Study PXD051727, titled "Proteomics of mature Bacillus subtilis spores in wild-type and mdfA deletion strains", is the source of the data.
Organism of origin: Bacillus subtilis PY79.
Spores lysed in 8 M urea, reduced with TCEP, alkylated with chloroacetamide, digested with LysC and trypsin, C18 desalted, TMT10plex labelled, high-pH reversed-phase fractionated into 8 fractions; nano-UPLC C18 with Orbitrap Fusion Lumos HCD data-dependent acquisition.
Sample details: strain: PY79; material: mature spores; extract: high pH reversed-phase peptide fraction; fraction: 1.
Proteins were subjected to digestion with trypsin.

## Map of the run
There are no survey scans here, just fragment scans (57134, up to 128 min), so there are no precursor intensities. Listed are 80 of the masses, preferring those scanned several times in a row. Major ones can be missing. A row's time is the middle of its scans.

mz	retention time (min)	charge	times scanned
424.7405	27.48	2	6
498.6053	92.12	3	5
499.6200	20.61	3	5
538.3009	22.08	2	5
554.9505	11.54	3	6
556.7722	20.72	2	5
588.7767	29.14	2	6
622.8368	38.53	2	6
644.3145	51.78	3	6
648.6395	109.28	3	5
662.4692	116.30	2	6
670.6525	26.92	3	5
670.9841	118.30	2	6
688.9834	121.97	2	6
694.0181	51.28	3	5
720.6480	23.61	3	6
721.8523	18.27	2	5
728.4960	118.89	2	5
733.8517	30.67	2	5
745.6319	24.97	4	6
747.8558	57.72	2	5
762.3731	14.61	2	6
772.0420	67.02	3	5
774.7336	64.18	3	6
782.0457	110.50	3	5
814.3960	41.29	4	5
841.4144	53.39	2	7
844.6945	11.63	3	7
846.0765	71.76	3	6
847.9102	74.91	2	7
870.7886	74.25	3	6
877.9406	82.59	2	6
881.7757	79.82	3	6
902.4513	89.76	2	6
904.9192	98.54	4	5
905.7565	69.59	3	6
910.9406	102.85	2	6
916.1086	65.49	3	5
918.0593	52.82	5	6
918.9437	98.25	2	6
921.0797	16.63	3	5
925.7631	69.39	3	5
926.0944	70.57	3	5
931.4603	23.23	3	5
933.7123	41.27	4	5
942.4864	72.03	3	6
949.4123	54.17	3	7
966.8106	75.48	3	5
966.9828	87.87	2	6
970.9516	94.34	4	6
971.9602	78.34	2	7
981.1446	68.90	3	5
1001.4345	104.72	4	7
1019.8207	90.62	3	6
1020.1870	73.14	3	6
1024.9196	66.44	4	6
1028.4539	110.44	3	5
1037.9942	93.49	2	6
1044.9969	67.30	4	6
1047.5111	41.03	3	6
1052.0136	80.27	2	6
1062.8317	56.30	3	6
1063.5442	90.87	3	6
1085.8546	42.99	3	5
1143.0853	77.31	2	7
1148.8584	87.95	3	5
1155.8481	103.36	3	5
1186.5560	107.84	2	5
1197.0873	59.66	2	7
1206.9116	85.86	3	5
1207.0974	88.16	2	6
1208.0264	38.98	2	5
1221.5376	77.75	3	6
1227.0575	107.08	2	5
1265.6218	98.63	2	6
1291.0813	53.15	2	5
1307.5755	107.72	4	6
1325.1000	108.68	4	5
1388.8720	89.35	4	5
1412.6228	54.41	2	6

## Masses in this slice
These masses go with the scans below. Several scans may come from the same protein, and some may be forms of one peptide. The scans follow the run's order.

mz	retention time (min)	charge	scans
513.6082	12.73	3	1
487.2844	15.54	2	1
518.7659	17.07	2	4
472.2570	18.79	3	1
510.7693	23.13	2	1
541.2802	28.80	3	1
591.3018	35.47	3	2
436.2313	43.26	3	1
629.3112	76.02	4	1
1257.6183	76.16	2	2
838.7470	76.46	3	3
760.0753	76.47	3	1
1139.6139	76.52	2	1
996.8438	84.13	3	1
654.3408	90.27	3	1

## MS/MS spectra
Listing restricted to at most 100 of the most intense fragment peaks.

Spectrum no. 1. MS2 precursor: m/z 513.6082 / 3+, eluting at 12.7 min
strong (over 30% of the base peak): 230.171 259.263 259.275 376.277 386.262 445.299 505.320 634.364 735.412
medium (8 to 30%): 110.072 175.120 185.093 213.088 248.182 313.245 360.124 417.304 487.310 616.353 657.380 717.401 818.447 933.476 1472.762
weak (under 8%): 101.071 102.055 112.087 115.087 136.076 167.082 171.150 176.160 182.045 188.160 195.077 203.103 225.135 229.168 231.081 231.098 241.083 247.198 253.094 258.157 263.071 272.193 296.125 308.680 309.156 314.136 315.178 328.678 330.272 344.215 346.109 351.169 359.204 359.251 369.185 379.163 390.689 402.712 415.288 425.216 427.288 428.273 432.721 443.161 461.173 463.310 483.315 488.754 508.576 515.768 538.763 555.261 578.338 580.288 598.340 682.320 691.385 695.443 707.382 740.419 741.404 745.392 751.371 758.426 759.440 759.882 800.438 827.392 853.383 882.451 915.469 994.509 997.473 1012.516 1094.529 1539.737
Fragment assignments: 376.277 -> y1+ +K[TMT6plex] | 505.320 -> y2+ +E | 634.364 -> y3+ +E | 735.412 -> y4+ +T | 882.451 -> y5+ +M[Oxidation] | 997.473 -> y6+ +D | 1094.529 -> y7+ +P | 445.299 -> b2+ +SK[TMT6plex] | 657.380 -> b4+ +PD | 402.712 -> b5++ +M[Oxidation] | 359.251 -> y1-NH3+ | 487.310 -> y2-H2O+ | 616.353 -> y3-H2O+ | 308.680 -> y3-H2O++ | 717.401 -> y4-H2O+ | 359.204 -> y4-H2O++ | 818.447 -> y5-CH4SO+ | 432.721 -> y5-H2O++ | 933.476 -> y6-CH4SO+ | 538.763 -> y7-H2O++ | 427.288 -> b2-H2O+ | 428.273 -> b2-NH3+ | 740.419 -> b5-CH4SO+ | 417.304 -> a2+ | 185.093 -> internal PD-CO | 203.103 -> internal TE-CO | 213.088 -> internal PD | 231.098 -> internal TE | 263.071 -> internal DM[Oxidation] | 360.124 -> internal PDM[Oxidation] | 461.173 -> internal PDM[Oxidation]T | 102.055 -> Imm-E | 230.171 -> whole tag
Best candidate: SK[TMT6plex]PDM[Oxidation]TEEK[TMT6plex] (secure, 99%)

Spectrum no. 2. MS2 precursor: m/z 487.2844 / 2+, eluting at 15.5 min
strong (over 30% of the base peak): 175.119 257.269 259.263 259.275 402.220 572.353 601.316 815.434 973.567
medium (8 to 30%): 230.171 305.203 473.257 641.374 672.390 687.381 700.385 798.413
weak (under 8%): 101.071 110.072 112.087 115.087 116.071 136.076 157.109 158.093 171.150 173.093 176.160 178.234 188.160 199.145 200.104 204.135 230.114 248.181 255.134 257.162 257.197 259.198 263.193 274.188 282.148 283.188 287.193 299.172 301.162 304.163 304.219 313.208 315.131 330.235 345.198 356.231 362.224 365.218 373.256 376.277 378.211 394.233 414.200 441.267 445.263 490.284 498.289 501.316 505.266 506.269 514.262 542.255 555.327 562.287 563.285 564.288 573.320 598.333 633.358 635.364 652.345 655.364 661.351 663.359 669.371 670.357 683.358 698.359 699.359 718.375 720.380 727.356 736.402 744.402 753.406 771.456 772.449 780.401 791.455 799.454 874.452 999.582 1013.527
Fragment assignments: 175.119 -> y1+ +R | 274.188 -> y2+ +V | 373.256 -> y3+ +V | 501.316 -> y4+ +Q | 572.353 -> y5+ +A | 687.381 -> y6+ +N[Deamidated] | 287.193 -> b1+ +[TMT6plex]-G | 402.220 -> b2+ +N[Deamidated] | 473.257 -> b3+ +A | 601.316 -> b4+ +Q | 700.385 -> b5+ +V | 799.454 -> b6+ +V | 157.109 -> y1-H2O+ | 158.093 -> y1-NH3+ | 257.162 -> y2-NH3+ | 356.231 -> y3-NH3+ | 555.327 -> y5-NH3+ | 670.357 -> y6-NH3+ | 683.358 -> b5-NH3+ | 259.198 -> a1+ | 445.263 -> a3+ | 573.320 -> a4+ | 672.390 -> a5+ | 771.456 -> a6+ | 973.567 -> prec+ | 299.172 -> internal AQV | 315.131 -> internal N[Deamidated]AQ | 414.200 -> internal N[Deamidated]AQV | 101.071 -> Imm-Q | 112.087 -> Imm-R-NH3 | 230.171 -> whole tag
Best candidate: [TMT6plex]-GN[Deamidated]AQVVR (secure, 99%)

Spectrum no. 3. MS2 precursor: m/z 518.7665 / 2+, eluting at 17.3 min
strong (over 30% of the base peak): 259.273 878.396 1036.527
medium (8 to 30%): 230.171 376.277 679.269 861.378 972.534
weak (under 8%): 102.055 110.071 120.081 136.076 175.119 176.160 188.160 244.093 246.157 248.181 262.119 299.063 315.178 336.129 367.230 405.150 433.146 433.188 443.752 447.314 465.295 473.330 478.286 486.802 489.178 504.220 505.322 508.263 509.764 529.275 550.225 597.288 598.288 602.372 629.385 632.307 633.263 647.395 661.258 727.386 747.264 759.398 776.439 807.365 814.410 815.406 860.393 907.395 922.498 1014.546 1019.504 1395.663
Fragment assignments: 175.119 -> y1+ +R | 246.157 -> y2+ +A | 504.220 -> y4-H2O+ | 727.386 -> b5-CH4SO+ | 509.764 -> prec-H2O++ | 1036.527 -> prec+ | 102.055 -> Imm-E | 230.171 -> whole tag
Best candidate: [TMT6plex]-VEGM[Oxidation]EAR (probable, 90%)

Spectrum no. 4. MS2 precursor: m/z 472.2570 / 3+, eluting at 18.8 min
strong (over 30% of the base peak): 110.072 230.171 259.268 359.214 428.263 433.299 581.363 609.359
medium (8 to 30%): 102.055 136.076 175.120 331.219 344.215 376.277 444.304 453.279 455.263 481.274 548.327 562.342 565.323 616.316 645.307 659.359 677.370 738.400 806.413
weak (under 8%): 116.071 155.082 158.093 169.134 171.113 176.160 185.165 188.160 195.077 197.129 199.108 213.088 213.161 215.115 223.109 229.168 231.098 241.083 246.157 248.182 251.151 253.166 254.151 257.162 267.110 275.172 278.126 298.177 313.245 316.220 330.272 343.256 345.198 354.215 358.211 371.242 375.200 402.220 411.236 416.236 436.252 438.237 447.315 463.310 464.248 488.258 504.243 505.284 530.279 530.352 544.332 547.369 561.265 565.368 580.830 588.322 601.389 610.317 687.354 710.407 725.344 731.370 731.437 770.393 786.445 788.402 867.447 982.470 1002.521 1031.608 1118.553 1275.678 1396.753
Fragment assignments: 376.277 -> y1+ +K[TMT6plex] | 433.299 -> y2+ +G | 548.327 -> y3+ +N[Deamidated] | 677.370 -> y4+ +E | 806.413 -> y5+ +E | 359.214 -> b1+ +[TMT6plex]-E | 609.359 -> b3+ +IH | 738.400 -> b4+ +E | 867.447 -> b5+ +E | 982.470 -> b6+ +N[Deamidated] | 659.359 -> y4-H2O+ | 788.402 -> y5-H2O+ | 331.219 -> a1+ | 444.304 -> a2+ | 581.363 -> a3+ | 710.407 -> a4+ | 251.151 -> internal IH | 267.110 -> internal HE | 102.055 -> Imm-E | 110.072 -> Imm-H | 230.171 -> whole tag
Best candidate: [TMT6plex]-EIHEEN[Deamidated]GK[TMT6plex] (secure, 99%)

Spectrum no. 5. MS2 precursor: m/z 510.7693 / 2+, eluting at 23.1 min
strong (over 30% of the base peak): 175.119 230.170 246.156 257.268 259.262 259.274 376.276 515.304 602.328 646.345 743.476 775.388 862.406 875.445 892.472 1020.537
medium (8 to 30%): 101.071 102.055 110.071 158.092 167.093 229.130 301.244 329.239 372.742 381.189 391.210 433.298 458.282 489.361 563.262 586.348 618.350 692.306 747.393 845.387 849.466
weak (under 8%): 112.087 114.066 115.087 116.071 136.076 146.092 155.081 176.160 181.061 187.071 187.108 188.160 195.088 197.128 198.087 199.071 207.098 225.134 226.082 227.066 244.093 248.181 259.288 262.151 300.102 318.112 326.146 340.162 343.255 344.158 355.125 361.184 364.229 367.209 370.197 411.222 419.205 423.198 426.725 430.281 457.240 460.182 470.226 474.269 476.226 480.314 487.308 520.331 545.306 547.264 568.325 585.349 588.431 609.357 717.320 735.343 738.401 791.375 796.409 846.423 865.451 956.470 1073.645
Fragment assignments: 175.119 -> y1+ +R | 246.156 -> y2+ +A | 563.262 -> y5+ +GME | 692.306 -> y6+ +E | 329.239 -> b1+ +[TMT6plex]-V | 458.282 -> b2+ +E | 515.304 -> b3+ +G | 646.345 -> b4+ +M | 775.388 -> b5+ +E | 846.423 -> b6+ +A | 158.092 -> y1-NH3+ | 229.130 -> y2-NH3+ | 301.244 -> a1+ | 487.308 -> a3+ | 618.350 -> a4+ | 747.393 -> a5+ | 1020.537 -> prec+ | 300.102 -> internal EGM-H2O | 318.112 -> internal EGM | 102.055 -> Imm-E | 112.087 -> Imm-R-NH3 | 230.170 -> whole tag
Best candidate: [TMT6plex]-VEGMEAR (secure, 99%)

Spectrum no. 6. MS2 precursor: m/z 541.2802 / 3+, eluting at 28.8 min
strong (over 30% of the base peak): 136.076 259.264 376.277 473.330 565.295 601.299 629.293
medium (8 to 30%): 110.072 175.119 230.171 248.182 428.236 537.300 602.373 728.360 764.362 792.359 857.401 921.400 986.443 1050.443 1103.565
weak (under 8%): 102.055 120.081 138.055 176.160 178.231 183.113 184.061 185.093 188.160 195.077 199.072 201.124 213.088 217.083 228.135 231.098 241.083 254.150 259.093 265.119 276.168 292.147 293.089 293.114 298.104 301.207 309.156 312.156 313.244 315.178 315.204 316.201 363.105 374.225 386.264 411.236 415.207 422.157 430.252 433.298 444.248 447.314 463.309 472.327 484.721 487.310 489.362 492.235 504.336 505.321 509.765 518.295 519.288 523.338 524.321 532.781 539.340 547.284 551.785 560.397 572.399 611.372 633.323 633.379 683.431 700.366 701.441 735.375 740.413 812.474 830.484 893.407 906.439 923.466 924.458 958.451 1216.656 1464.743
Fragment assignments: 376.277 -> y1+ +K[TMT6plex] | 473.330 -> y2+ +P | 572.399 -> y3+ +V | 701.441 -> y4+ +E | 830.484 -> y5+ +E | 492.235 -> b2+ +[TMT6plex]-M[Oxidation]D | 629.293 -> b3+ +H | 792.359 -> b4+ +Y | 921.400 -> b5+ +E | 1050.443 -> b6+ +E | 683.431 -> y4-H2O+ | 812.474 -> y5-H2O+ | 428.236 -> b2-CH4SO+ | 565.295 -> b3-CH4SO+ | 728.360 -> b4-CH4SO+ | 857.401 -> b5-CH4SO+ | 986.443 -> b6-CH4SO+ | 601.299 -> a3+ | 764.362 -> a4+ | 893.407 -> a5+ | 231.098 -> internal EE-CO | 241.083 -> internal EE-H2O | 259.093 -> internal EE | 265.119 -> internal YE-CO | 293.114 -> internal YE | 422.157 -> internal YEE | 102.055 -> Imm-E | 110.072 -> Imm-H | 136.076 -> Imm-Y | 230.171 -> whole tag
Best candidate: [TMT6plex]-M[Oxidation]DHYEEVPK[TMT6plex] (secure, 99%)

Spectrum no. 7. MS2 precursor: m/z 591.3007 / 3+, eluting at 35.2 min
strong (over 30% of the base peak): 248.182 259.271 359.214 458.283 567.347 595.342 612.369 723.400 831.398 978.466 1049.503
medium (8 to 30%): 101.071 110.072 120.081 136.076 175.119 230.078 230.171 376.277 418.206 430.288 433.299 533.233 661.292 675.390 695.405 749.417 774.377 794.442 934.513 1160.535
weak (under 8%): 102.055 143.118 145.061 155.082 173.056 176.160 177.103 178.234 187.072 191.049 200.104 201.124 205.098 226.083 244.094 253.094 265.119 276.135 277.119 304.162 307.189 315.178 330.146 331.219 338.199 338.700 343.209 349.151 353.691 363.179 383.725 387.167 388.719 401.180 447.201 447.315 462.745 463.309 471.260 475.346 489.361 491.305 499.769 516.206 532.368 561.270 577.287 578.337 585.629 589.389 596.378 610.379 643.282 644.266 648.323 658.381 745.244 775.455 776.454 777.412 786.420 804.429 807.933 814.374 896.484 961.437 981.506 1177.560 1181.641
Fragment assignments: 175.119 -> y1+ +R | 304.162 -> y2+ +E | 418.206 -> y3+ +N | 533.233 -> y4+ +D | 661.292 -> y5+ +Q | 774.377 -> y6+ +L | 831.398 -> y7+ +G | 978.466 -> y8+ +F | 1049.503 -> y9+ +A | 1177.560 -> y10+ +Q | 359.214 -> b1+ +[TMT6plex]-E | 458.283 -> b2+ +V | 595.342 -> b3+ +H | 723.400 -> b4+ +Q | 794.442 -> b5+ +A | 471.260 -> b6++ +F | 499.769 -> b7++ +G | 401.180 -> y3-NH3+ | 516.206 -> y4-NH3+ | 643.282 -> y5-H2O+ | 644.266 -> y5-NH3+ | 814.374 -> y7-NH3+ | 961.437 -> y8-NH3+ | 1160.535 -> y10-NH3+ | 353.691 -> b4-NH3++ | 777.412 -> b5-NH3+ | 388.719 -> b5-H2O++ | 462.745 -> b6-NH3++ | 981.506 -> b7-NH3+ | 331.219 -> a1+ | 430.288 -> a2+ | 567.347 -> a3+ | 695.405 -> a4+ | 585.629 -> prec-NH3+++ | 177.103 -> internal FG-CO | 200.104 -> internal QA | 205.098 -> internal FG | 230.078 -> internal DN | 244.094 -> internal QD | 276.135 -> internal AFG | 101.071 -> Imm-Q | 102.055 -> Imm-E | 110.072 -> Imm-H | 120.081 -> Imm-F | 230.171 -> whole tag
Best candidate: [TMT6plex]-EVHQAFGLQDNER (secure, 99%)

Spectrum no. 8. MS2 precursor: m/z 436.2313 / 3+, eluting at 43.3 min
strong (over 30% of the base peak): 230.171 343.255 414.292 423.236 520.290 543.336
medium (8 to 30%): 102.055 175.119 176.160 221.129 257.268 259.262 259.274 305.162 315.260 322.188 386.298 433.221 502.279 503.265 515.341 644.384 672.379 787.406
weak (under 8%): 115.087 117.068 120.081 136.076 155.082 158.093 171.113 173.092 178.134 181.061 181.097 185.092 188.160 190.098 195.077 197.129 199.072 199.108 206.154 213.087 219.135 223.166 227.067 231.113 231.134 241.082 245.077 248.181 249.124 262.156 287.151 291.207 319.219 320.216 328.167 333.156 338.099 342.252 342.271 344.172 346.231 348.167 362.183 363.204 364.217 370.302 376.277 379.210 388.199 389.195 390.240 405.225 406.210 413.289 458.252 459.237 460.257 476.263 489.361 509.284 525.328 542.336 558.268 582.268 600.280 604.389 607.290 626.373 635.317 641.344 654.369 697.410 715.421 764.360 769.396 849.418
Fragment assignments: 175.119 -> y1+ +R | 322.188 -> y2+ +F | 423.236 -> y3+ +T | 520.290 -> y4+ +P | 635.317 -> y5+ +D | 764.360 -> y6+ +E | 343.255 -> b1+ +[TMT6plex]-L | 414.292 -> b2+ +A | 543.336 -> b3+ +E | 672.379 -> b4+ +E | 787.406 -> b5+ +D | 158.093 -> y1-NH3+ | 305.162 -> y2-NH3+ | 405.225 -> y3-H2O+ | 406.210 -> y3-NH3+ | 502.279 -> y4-H2O+ | 503.265 -> y4-NH3+ | 525.328 -> b3-H2O+ | 654.369 -> b4-H2O+ | 769.396 -> b5-H2O+ | 315.260 -> a1+ | 386.298 -> a2+ | 515.341 -> a3+ | 644.384 -> a4+ | 171.113 -> internal PT-CO | 181.097 -> internal PT-H2O | 185.092 -> internal DP-CO | 199.108 -> internal PT | 213.087 -> internal DP | 221.129 -> internal TF-CO | 227.067 -> internal ED-H2O | 231.113 -> internal TF-H2O | 245.077 -> internal ED | 249.124 -> internal TF | 102.055 -> Imm-E | 120.081 -> Imm-F | 230.171 -> whole tag
Best candidate: [TMT6plex]-LAEEDPTFR (secure, 99%)

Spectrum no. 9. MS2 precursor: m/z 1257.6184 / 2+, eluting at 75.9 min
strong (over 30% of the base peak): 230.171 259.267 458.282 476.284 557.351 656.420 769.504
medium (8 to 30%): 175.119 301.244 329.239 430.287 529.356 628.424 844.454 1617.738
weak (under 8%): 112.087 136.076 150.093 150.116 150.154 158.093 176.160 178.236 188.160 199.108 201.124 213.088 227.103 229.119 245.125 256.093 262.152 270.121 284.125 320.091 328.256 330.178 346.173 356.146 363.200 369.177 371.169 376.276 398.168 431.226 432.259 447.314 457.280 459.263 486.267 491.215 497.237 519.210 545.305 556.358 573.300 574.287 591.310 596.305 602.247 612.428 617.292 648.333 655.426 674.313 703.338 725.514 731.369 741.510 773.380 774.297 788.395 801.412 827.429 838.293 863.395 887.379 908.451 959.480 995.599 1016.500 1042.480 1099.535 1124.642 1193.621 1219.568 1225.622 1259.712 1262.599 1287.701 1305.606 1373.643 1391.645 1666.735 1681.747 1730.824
Fragment assignments: 175.119 -> y1+ +R | 262.152 -> y2+ +S | 363.200 -> y3+ +T | 476.284 -> y4+ +I | 591.310 -> y5+ +D | 648.333 -> y6+ +G | 908.451 -> y8+ +IM[Oxidation] | 329.239 -> b1+ +[TMT6plex]-V | 458.282 -> b2+ +E | 557.351 -> b3+ +V | 656.420 -> b4+ +V | 769.504 -> b5+ +I | 995.599 -> b7+ +PE | 1124.642 -> b8+ +E | 1287.701 -> b9+ +Y | 158.093 -> y1-NH3+ | 245.125 -> y2-NH3+ | 346.173 -> y3-NH3+ | 573.300 -> y5-H2O+ | 574.287 -> y5-NH3+ | 731.369 -> y7-CH4SO+ | 844.454 -> y8-CH4SO+ | 959.480 -> y9-CH4SO+ | 1016.500 -> y10-CH4SO+ | 1681.747 -> y15-CH4SO+ | 301.244 -> a1+ | 430.287 -> a2+ | 529.356 -> a3+ | 628.424 -> a4+ | 741.510 -> a5+ | 1259.712 -> a9+ | 1225.622 -> prec-CH4SO++ | 199.108 -> internal PE-CO | 201.124 -> internal EV-CO | 227.103 -> internal PE | 229.119 -> internal EV | 320.091 -> internal M[Oxidation]GD | 356.146 -> internal PEE | 519.210 -> internal PEEY | 112.087 -> Imm-R-NH3 | 136.076 -> Imm-Y | 230.171 -> whole tag
Best candidate: [TMT6plex]-VEVVIPEEYM[Oxidation]GDIM[Oxidation]GDITSR (secure, 99%)

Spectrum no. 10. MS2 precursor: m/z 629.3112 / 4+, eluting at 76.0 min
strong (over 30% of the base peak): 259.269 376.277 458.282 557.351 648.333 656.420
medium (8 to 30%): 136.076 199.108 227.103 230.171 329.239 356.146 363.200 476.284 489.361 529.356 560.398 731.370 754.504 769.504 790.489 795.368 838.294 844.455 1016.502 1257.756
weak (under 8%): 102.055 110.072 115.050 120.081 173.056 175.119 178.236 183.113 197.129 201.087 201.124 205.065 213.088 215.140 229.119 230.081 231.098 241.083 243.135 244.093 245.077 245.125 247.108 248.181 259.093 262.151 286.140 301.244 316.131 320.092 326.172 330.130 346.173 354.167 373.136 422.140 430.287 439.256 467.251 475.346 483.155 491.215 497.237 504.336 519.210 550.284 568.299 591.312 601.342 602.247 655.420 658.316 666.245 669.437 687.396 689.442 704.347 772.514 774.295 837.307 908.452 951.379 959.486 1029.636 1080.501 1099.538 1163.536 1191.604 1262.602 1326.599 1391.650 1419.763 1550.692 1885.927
The same neutral mass as scan 9, in a different charge state and at about the same time. The peaks in common include that scan's b5+, y1+, y2+, y3+, y4+, y5+, y6+ and y8+.
Fragment assignments: 175.119 -> y1+ +R | 262.151 -> y2+ +S | 363.200 -> y3+ +T | 476.284 -> y4+ +I | 591.312 -> y5+ +D | 648.333 -> y6+ +G | 795.368 -> y7+ +M[Oxidation] | 908.452 -> y8+ +I | 1080.501 -> y10+ +GD | 329.239 -> b1+ +[TMT6plex]-V | 458.282 -> b2+ +E | 557.351 -> b3+ +V | 656.420 -> b4+ +V | 769.504 -> b5+ +I | 245.125 -> y2-NH3+ | 346.173 -> y3-NH3+ | 731.370 -> y7-CH4SO+ | 844.455 -> y8-CH4SO+ | 959.486 -> y9-CH4SO+ | 1016.502 -> y10-CH4SO+ | 1163.536 -> y11-CH4SO+ | 1326.599 -> y12-CH4SO+ | 301.244 -> a1+ | 430.287 -> a2+ | 529.356 -> a3+ | 173.056 -> internal GD | 197.129 -> internal IT-H2O | 199.108 -> internal PE-CO | 201.124 -> internal EV-CO | 205.065 -> internal M[Oxidation]G | 215.140 -> internal IT | 227.103 -> internal PE | 229.119 -> internal EV | 231.098 -> internal EE-CO | 241.083 -> internal EE-H2O | 259.093 -> internal EE | 286.140 -> internal GDI | 320.092 -> internal M[Oxidation]GD | 356.146 -> internal PEE | 439.256 -> internal VIPE | 483.155 -> internal YM[Oxidation]GD | 519.210 -> internal PEEY | 666.245 -> internal PEEYM[Oxidation] | 102.055 -> Imm-E | 136.076 -> Imm-Y | 230.171 -> whole tag
Best candidate: [TMT6plex]-VEVVIPEEYM[Oxidation]GDIM[Oxidation]GDITSR (secure, 99%)

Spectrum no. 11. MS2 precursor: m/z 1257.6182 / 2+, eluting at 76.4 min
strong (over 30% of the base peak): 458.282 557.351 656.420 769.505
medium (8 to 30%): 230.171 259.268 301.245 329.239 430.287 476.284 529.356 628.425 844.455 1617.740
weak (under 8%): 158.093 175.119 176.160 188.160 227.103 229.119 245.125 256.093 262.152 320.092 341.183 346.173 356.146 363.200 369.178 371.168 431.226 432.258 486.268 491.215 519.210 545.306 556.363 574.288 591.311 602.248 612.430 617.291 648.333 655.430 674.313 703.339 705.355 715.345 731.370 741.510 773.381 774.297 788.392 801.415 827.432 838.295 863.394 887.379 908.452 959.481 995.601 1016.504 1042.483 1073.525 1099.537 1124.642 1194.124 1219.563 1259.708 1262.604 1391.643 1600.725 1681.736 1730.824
Same precursor as scan 9. Recurring here: scan 9's b8+, y1+, y2+, y3+, y4+, y5+, y6+ and y8+.
Fragment assignments: 175.119 -> y1+ +R | 262.152 -> y2+ +S | 363.200 -> y3+ +T | 476.284 -> y4+ +I | 591.311 -> y5+ +D | 648.333 -> y6+ +G | 908.452 -> y8+ +IM[Oxidation] | 329.239 -> b1+ +[TMT6plex]-V | 458.282 -> b2+ +E | 557.351 -> b3+ +V | 656.420 -> b4+ +V | 769.505 -> b5+ +I | 995.601 -> b7+ +PE | 1124.642 -> b8+ +E | 158.093 -> y1-NH3+ | 245.125 -> y2-NH3+ | 346.173 -> y3-NH3+ | 574.288 -> y5-NH3+ | 731.370 -> y7-CH4SO+ | 844.455 -> y8-CH4SO+ | 959.481 -> y9-CH4SO+ | 1016.504 -> y10-CH4SO+ | 1681.736 -> y15-CH4SO+ | 301.245 -> a1+ | 430.287 -> a2+ | 529.356 -> a3+ | 628.425 -> a4+ | 741.510 -> a5+ | 227.103 -> internal PE | 229.119 -> internal EV | 320.092 -> internal M[Oxidation]GD | 356.146 -> internal PEE | 519.210 -> internal PEEY | 230.171 -> whole tag
Best candidate: [TMT6plex]-VEVVIPEEYM[Oxidation]GDIM[Oxidation]GDITSR (secure, 99%)

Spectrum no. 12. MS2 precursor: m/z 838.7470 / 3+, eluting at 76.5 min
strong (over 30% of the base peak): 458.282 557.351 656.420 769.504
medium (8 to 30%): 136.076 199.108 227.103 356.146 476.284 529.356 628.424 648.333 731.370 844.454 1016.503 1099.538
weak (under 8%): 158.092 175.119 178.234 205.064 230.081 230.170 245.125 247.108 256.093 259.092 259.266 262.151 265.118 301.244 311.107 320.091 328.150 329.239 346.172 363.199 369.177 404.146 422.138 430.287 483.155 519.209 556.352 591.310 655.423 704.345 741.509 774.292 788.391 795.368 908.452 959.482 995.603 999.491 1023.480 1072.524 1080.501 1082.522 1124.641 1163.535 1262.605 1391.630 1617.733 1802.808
Same neutral mass as scan 11, at another charge and at about the same time. The peaks in common include scan 11's b8+, y1+, y2+, y3+, y4+, y5+, y6+ and y8+.
Fragment assignments: 175.119 -> y1+ +R | 262.151 -> y2+ +S | 363.199 -> y3+ +T | 476.284 -> y4+ +I | 591.310 -> y5+ +D | 648.333 -> y6+ +G | 795.368 -> y7+ +M[Oxidation] | 908.452 -> y8+ +I | 1023.480 -> y9+ +D | 1080.501 -> y10+ +G | 329.239 -> b1+ +[TMT6plex]-V | 458.282 -> b2+ +E | 557.351 -> b3+ +V | 656.420 -> b4+ +V | 769.504 -> b5+ +I | 995.603 -> b7+ +PE | 1124.641 -> b8+ +E | 158.092 -> y1-NH3+ | 245.125 -> y2-NH3+ | 346.172 -> y3-NH3+ | 731.370 -> y7-CH4SO+ | 844.454 -> y8-CH4SO+ | 959.482 -> y9-CH4SO+ | 1016.503 -> y10-CH4SO+ | 1163.535 -> y11-CH4SO+ | 301.244 -> a1+ | 430.287 -> a2+ | 529.356 -> a3+ | 628.424 -> a4+ | 741.509 -> a5+ | 199.108 -> internal PE-CO | 205.064 -> internal M[Oxidation]G | 227.103 -> internal PE | 259.092 -> internal EE | 311.107 -> internal YM[Oxidation] | 320.091 -> internal M[Oxidation]GD | 356.146 -> internal PEE | 483.155 -> internal YM[Oxidation]GD | 519.209 -> internal PEEY | 136.076 -> Imm-Y | 230.170 -> whole tag
Best candidate: [TMT6plex]-VEVVIPEEYM[Oxidation]GDIM[Oxidation]GDITSR (secure, 99%)

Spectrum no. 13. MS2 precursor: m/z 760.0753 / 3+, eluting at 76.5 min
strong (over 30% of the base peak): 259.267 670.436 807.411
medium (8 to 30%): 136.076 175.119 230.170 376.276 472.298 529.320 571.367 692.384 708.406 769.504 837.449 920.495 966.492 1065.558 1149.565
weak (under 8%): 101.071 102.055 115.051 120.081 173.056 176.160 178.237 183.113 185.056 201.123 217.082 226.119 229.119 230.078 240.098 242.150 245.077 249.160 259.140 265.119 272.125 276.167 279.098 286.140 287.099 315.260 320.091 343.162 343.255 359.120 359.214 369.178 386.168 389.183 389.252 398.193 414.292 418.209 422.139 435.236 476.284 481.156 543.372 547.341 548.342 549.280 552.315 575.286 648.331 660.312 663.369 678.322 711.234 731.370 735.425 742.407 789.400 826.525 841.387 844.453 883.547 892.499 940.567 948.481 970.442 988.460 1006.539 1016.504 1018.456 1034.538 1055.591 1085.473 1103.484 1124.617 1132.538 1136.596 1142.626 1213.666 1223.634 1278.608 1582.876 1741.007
Fragment assignments: 175.119 -> y1+ +R | 276.167 -> y2+ +T | 389.252 -> y3+ +L | 552.315 -> y4+ +Y | 708.406 -> y6+ +GV | 837.449 -> y7+ +E | 966.492 -> y8+ +E | 1065.558 -> y9+ +V | 1136.596 -> y10+ +A | 1223.634 -> y11+ +S | 359.214 -> b1+ +[TMT6plex]-E | 472.298 -> b2+ +L | 571.367 -> b3+ +V | 670.436 -> b4+ +V | 769.504 -> b5+ +V | 826.525 -> b6+ +G | 883.547 -> b7+ +G | 940.567 -> b8+ +G | 1055.591 -> b9+ +D | 1142.626 -> b10+ +S | 1213.666 -> b11+ +A | 259.140 -> y2-NH3+ | 948.481 -> y8-H2O+ | 1124.617 -> b10-H2O+ | 543.372 -> a3+ | 230.078 -> internal GGD | 286.140 -> internal EGV | 287.099 -> internal GGGD | 102.055 -> Imm-E | 136.076 -> Imm-Y | 230.170 -> whole tag
Best candidate: [TMT6plex]-ELVVVGGGDSAVEEGVYLTR (secure, 99%)

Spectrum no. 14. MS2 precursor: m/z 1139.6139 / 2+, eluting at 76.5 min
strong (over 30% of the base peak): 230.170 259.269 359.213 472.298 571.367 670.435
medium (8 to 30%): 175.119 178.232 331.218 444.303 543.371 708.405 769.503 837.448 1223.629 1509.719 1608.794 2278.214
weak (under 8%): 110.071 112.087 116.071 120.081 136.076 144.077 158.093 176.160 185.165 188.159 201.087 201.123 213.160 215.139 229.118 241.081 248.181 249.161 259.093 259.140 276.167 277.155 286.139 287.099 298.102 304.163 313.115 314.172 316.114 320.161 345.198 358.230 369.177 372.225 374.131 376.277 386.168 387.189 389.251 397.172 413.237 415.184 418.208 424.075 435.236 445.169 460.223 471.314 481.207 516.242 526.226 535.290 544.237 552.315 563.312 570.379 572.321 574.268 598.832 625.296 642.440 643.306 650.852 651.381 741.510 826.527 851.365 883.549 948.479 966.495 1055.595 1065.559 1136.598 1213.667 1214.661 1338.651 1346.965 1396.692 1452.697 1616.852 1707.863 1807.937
Same neutral mass as scan 13, at another charge and at about the same time. Shared peaks include scan 13's y3+, y4+, y6+, y7+, y8+, y9+, y10+ and y11+.
Fragment assignments: 175.119 -> y1+ +R | 276.167 -> y2+ +T | 389.251 -> y3+ +L | 552.315 -> y4+ +Y | 651.381 -> y5+ +V | 708.405 -> y6+ +G | 837.448 -> y7+ +E | 966.495 -> y8+ +E | 1065.559 -> y9+ +V | 1136.598 -> y10+ +A | 1223.629 -> y11+ +S | 1338.651 -> y12+ +D | 1452.697 -> y14+ +GG | 1509.719 -> y15+ +G | 1608.794 -> y16+ +V | 1707.863 -> y17+ +V | 359.213 -> b1+ +[TMT6plex]-E | 472.298 -> b2+ +L | 571.367 -> b3+ +V | 670.435 -> b4+ +V | 769.503 -> b5+ +V | 826.527 -> b6+ +G | 883.549 -> b7+ +G | 1055.595 -> b9+ +GD | 1213.667 -> b11+ +SA | 158.093 -> y1-NH3+ | 259.140 -> y2-NH3+ | 372.225 -> y3-NH3+ | 535.290 -> y4-NH3+ | 948.479 -> y8-H2O+ | 331.218 -> a1+ | 444.303 -> a2+ | 543.371 -> a3+ | 642.440 -> a4+ | 741.510 -> a5+ | 2278.214 -> prec+ | 185.165 -> internal LV-CO | 201.123 -> internal VE-CO | 213.160 -> internal LV | 215.139 -> internal LT | 229.118 -> internal VE | 241.081 -> internal EE-H2O | 249.161 -> internal YL-CO | 259.093 -> internal EE | 277.155 -> internal YL | 286.139 -> internal EGV | 287.099 -> internal GGGD | 298.102 -> internal EEG-H2O | 316.114 -> internal EEG | 320.161 -> internal GVY | 387.189 -> internal SAVE | 415.184 -> internal VEEG | 112.087 -> Imm-R-NH3 | 136.076 -> Imm-Y | 230.170 -> whole tag | 1214.661 -> b11+ iso1
Best candidate: [TMT6plex]-ELVVVGGGDSAVEEGVYLTR (secure, 99%)

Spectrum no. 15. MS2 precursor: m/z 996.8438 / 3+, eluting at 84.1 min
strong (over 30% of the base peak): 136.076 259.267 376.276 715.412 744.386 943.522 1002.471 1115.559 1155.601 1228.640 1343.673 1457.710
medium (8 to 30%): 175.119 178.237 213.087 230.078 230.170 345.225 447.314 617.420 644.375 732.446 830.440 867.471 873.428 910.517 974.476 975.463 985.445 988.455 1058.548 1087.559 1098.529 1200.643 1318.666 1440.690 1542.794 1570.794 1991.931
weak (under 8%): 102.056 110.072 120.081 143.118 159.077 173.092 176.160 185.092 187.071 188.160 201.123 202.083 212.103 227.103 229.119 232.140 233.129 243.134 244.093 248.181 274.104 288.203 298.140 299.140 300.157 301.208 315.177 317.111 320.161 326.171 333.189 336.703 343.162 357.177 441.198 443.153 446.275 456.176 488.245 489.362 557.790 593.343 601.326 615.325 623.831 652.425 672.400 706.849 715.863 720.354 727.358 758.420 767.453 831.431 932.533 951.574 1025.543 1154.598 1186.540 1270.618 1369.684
Fragment assignments: 175.119 -> y1+ +R | 288.203 -> y2+ +I | 345.225 -> y3+ +G | 644.375 -> y6+ +GIE | 715.412 -> y7+ +A | 830.440 -> y8+ +D | 943.522 -> y9+ +I | 1058.548 -> y10+ +D | 1155.601 -> y11+ +P | 1318.666 -> y12+ +Y | 744.386 -> b4+ | 873.428 -> b5+ +E | 1002.471 -> b6+ +E | 1115.559 -> b7+ +I | 1228.640 -> b8+ +L | 1343.673 -> b9+ +N[Deamidated] | 1457.710 -> b10+ +N | 1570.794 -> b11+ +L | 727.358 -> b4-NH3+ | 985.445 -> b6-NH3+ | 1098.529 -> b7-NH3+ | 1440.690 -> b10-NH3+ | 720.354 -> b10-H2O++ | 974.476 -> a6+ | 1087.559 -> a7+ | 1200.643 -> a8+ | 1542.794 -> a11+ | 159.077 -> internal DA-CO | 185.092 -> internal PD-CO | 187.071 -> internal DA | 201.123 -> internal LN[Deamidated]-CO | 202.083 -> internal N[Deamidated]N-CO | 213.087 -> internal PD | 229.119 -> internal LN[Deamidated] | 230.078 -> internal N[Deamidated]N | 243.134 -> internal EI | 244.093 -> internal DAG | 300.157 -> internal IDA | 326.171 -> internal PDI | 343.162 -> internal LN[Deamidated]N | 357.177 -> internal IDAG | 441.198 -> internal PDID | 102.056 -> Imm-E | 136.076 -> Imm-Y | 230.170 -> whole tag
Best candidate: [TMT6plex]-NREDEEILN[Deamidated]NLVYPDIDAGIEGIR with an M+1 precursor (favoured, 70%) or [TMT6plex]-NREDEEILNN[Deamidated]LVYPDIDAGIEGIR with an M+1 precursor (outside chance, 15%)

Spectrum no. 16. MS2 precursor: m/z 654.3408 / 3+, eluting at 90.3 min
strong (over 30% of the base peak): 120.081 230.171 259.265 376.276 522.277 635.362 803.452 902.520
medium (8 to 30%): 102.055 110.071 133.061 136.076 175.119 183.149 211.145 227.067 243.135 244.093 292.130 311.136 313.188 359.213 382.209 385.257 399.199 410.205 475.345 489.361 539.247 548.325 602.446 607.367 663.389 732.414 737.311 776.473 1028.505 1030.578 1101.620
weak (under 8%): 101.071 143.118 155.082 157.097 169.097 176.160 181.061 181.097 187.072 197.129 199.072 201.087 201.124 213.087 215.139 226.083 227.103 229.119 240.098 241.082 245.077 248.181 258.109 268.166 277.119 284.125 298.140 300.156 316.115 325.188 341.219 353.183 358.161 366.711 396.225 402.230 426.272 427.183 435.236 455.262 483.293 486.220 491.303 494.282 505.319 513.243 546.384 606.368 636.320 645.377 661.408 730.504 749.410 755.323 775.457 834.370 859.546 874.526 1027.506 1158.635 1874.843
Fragment assignments: 133.061 -> y1+ +N | 359.213 -> b1+ +[TMT6plex]-E | 522.277 -> b2+ +Y | 635.362 -> b3+ +I | 732.414 -> b4+ +P | 803.452 -> b5+ +A | 902.520 -> b6+ +V | 1030.578 -> b7+ +Q | 1101.620 -> b8+ +A | 1158.635 -> b9+ +G | 244.093 -> y2-H2O+ | 245.077 -> y2-NH3+ | 358.161 -> y3-NH3+ | 494.282 -> a2+ | 607.367 -> a3+ | 775.457 -> a5+ | 874.526 -> a6+ | 268.166 -> internal PAV | 300.156 -> internal GLE | 316.115 -> internal EDA | 396.225 -> internal PAVQ | 101.071 -> Imm-Q | 102.055 -> Imm-E | 136.076 -> Imm-Y | 230.171 -> whole tag
Best candidate: [TMT6plex]-EYIPAVQAGLEDALEN (secure, 99%)

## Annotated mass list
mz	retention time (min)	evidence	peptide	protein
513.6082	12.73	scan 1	SK[TMT6plex]PDM[Oxidation]TEEK[TMT6plex]	yfhC
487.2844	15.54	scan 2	[TMT6plex]-GN[Deamidated]AQVVR	fusA
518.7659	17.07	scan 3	[TMT6plex]-VEGM[Oxidation]EAR	fusA
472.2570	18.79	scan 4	[TMT6plex]-EIHEEN[Deamidated]GK[TMT6plex]	trxB
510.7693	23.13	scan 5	[TMT6plex]-VEGMEAR	fusA
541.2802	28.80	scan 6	[TMT6plex]-M[Oxidation]DHYEEVPK[TMT6plex]	fusA
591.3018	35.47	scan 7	[TMT6plex]-EVHQAFGLQDNER	yfhC
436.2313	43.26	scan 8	[TMT6plex]-LAEEDPTFR	fusA
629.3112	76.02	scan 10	[TMT6plex]-VEVVIPEEYM[Oxidation]GDIM[Oxidation]GDITSR	fusA
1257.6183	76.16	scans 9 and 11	[TMT6plex]-VEVVIPEEYM[Oxidation]GDIM[Oxidation]GDITSR	fusA
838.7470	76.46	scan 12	[TMT6plex]-VEVVIPEEYM[Oxidation]GDIM[Oxidation]GDITSR	fusA
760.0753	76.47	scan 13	[TMT6plex]-ELVVVGGGDSAVEEGVYLTR	trxB
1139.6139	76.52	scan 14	[TMT6plex]-ELVVVGGGDSAVEEGVYLTR	trxB
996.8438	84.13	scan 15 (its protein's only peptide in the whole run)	[TMT6plex]-NREDEEILN[Deamidated]NLVYPDIDAGIEGIR with an M+1 precursor (uncertain)	yfiI (rests on one peptide)
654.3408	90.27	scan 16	[TMT6plex]-EYIPAVQAGLEDALEN	fusA

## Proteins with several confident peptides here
- Scans 1 and 7: 2 peptides of Putative NAD(P)H nitroreductase YfhC (yfhC, O31571). These scans cover residues 80-88 and 153-165 of its 194 residues.
- Scans 2, 3, 5, 6, 8, 9, 10, 11, 12 and 16: 6 peptides of Elongation factor G (fusA, P80868). These scans cover residues 429-437, 535-550, 606-625, 629-642 and 671-679 of its 692 residues.
- Scans 4, 13 and 14: 2 peptides of Thioredoxin reductase (trxB, P80880). These scans cover residues 147-166 and 206-213 of its 316 residues.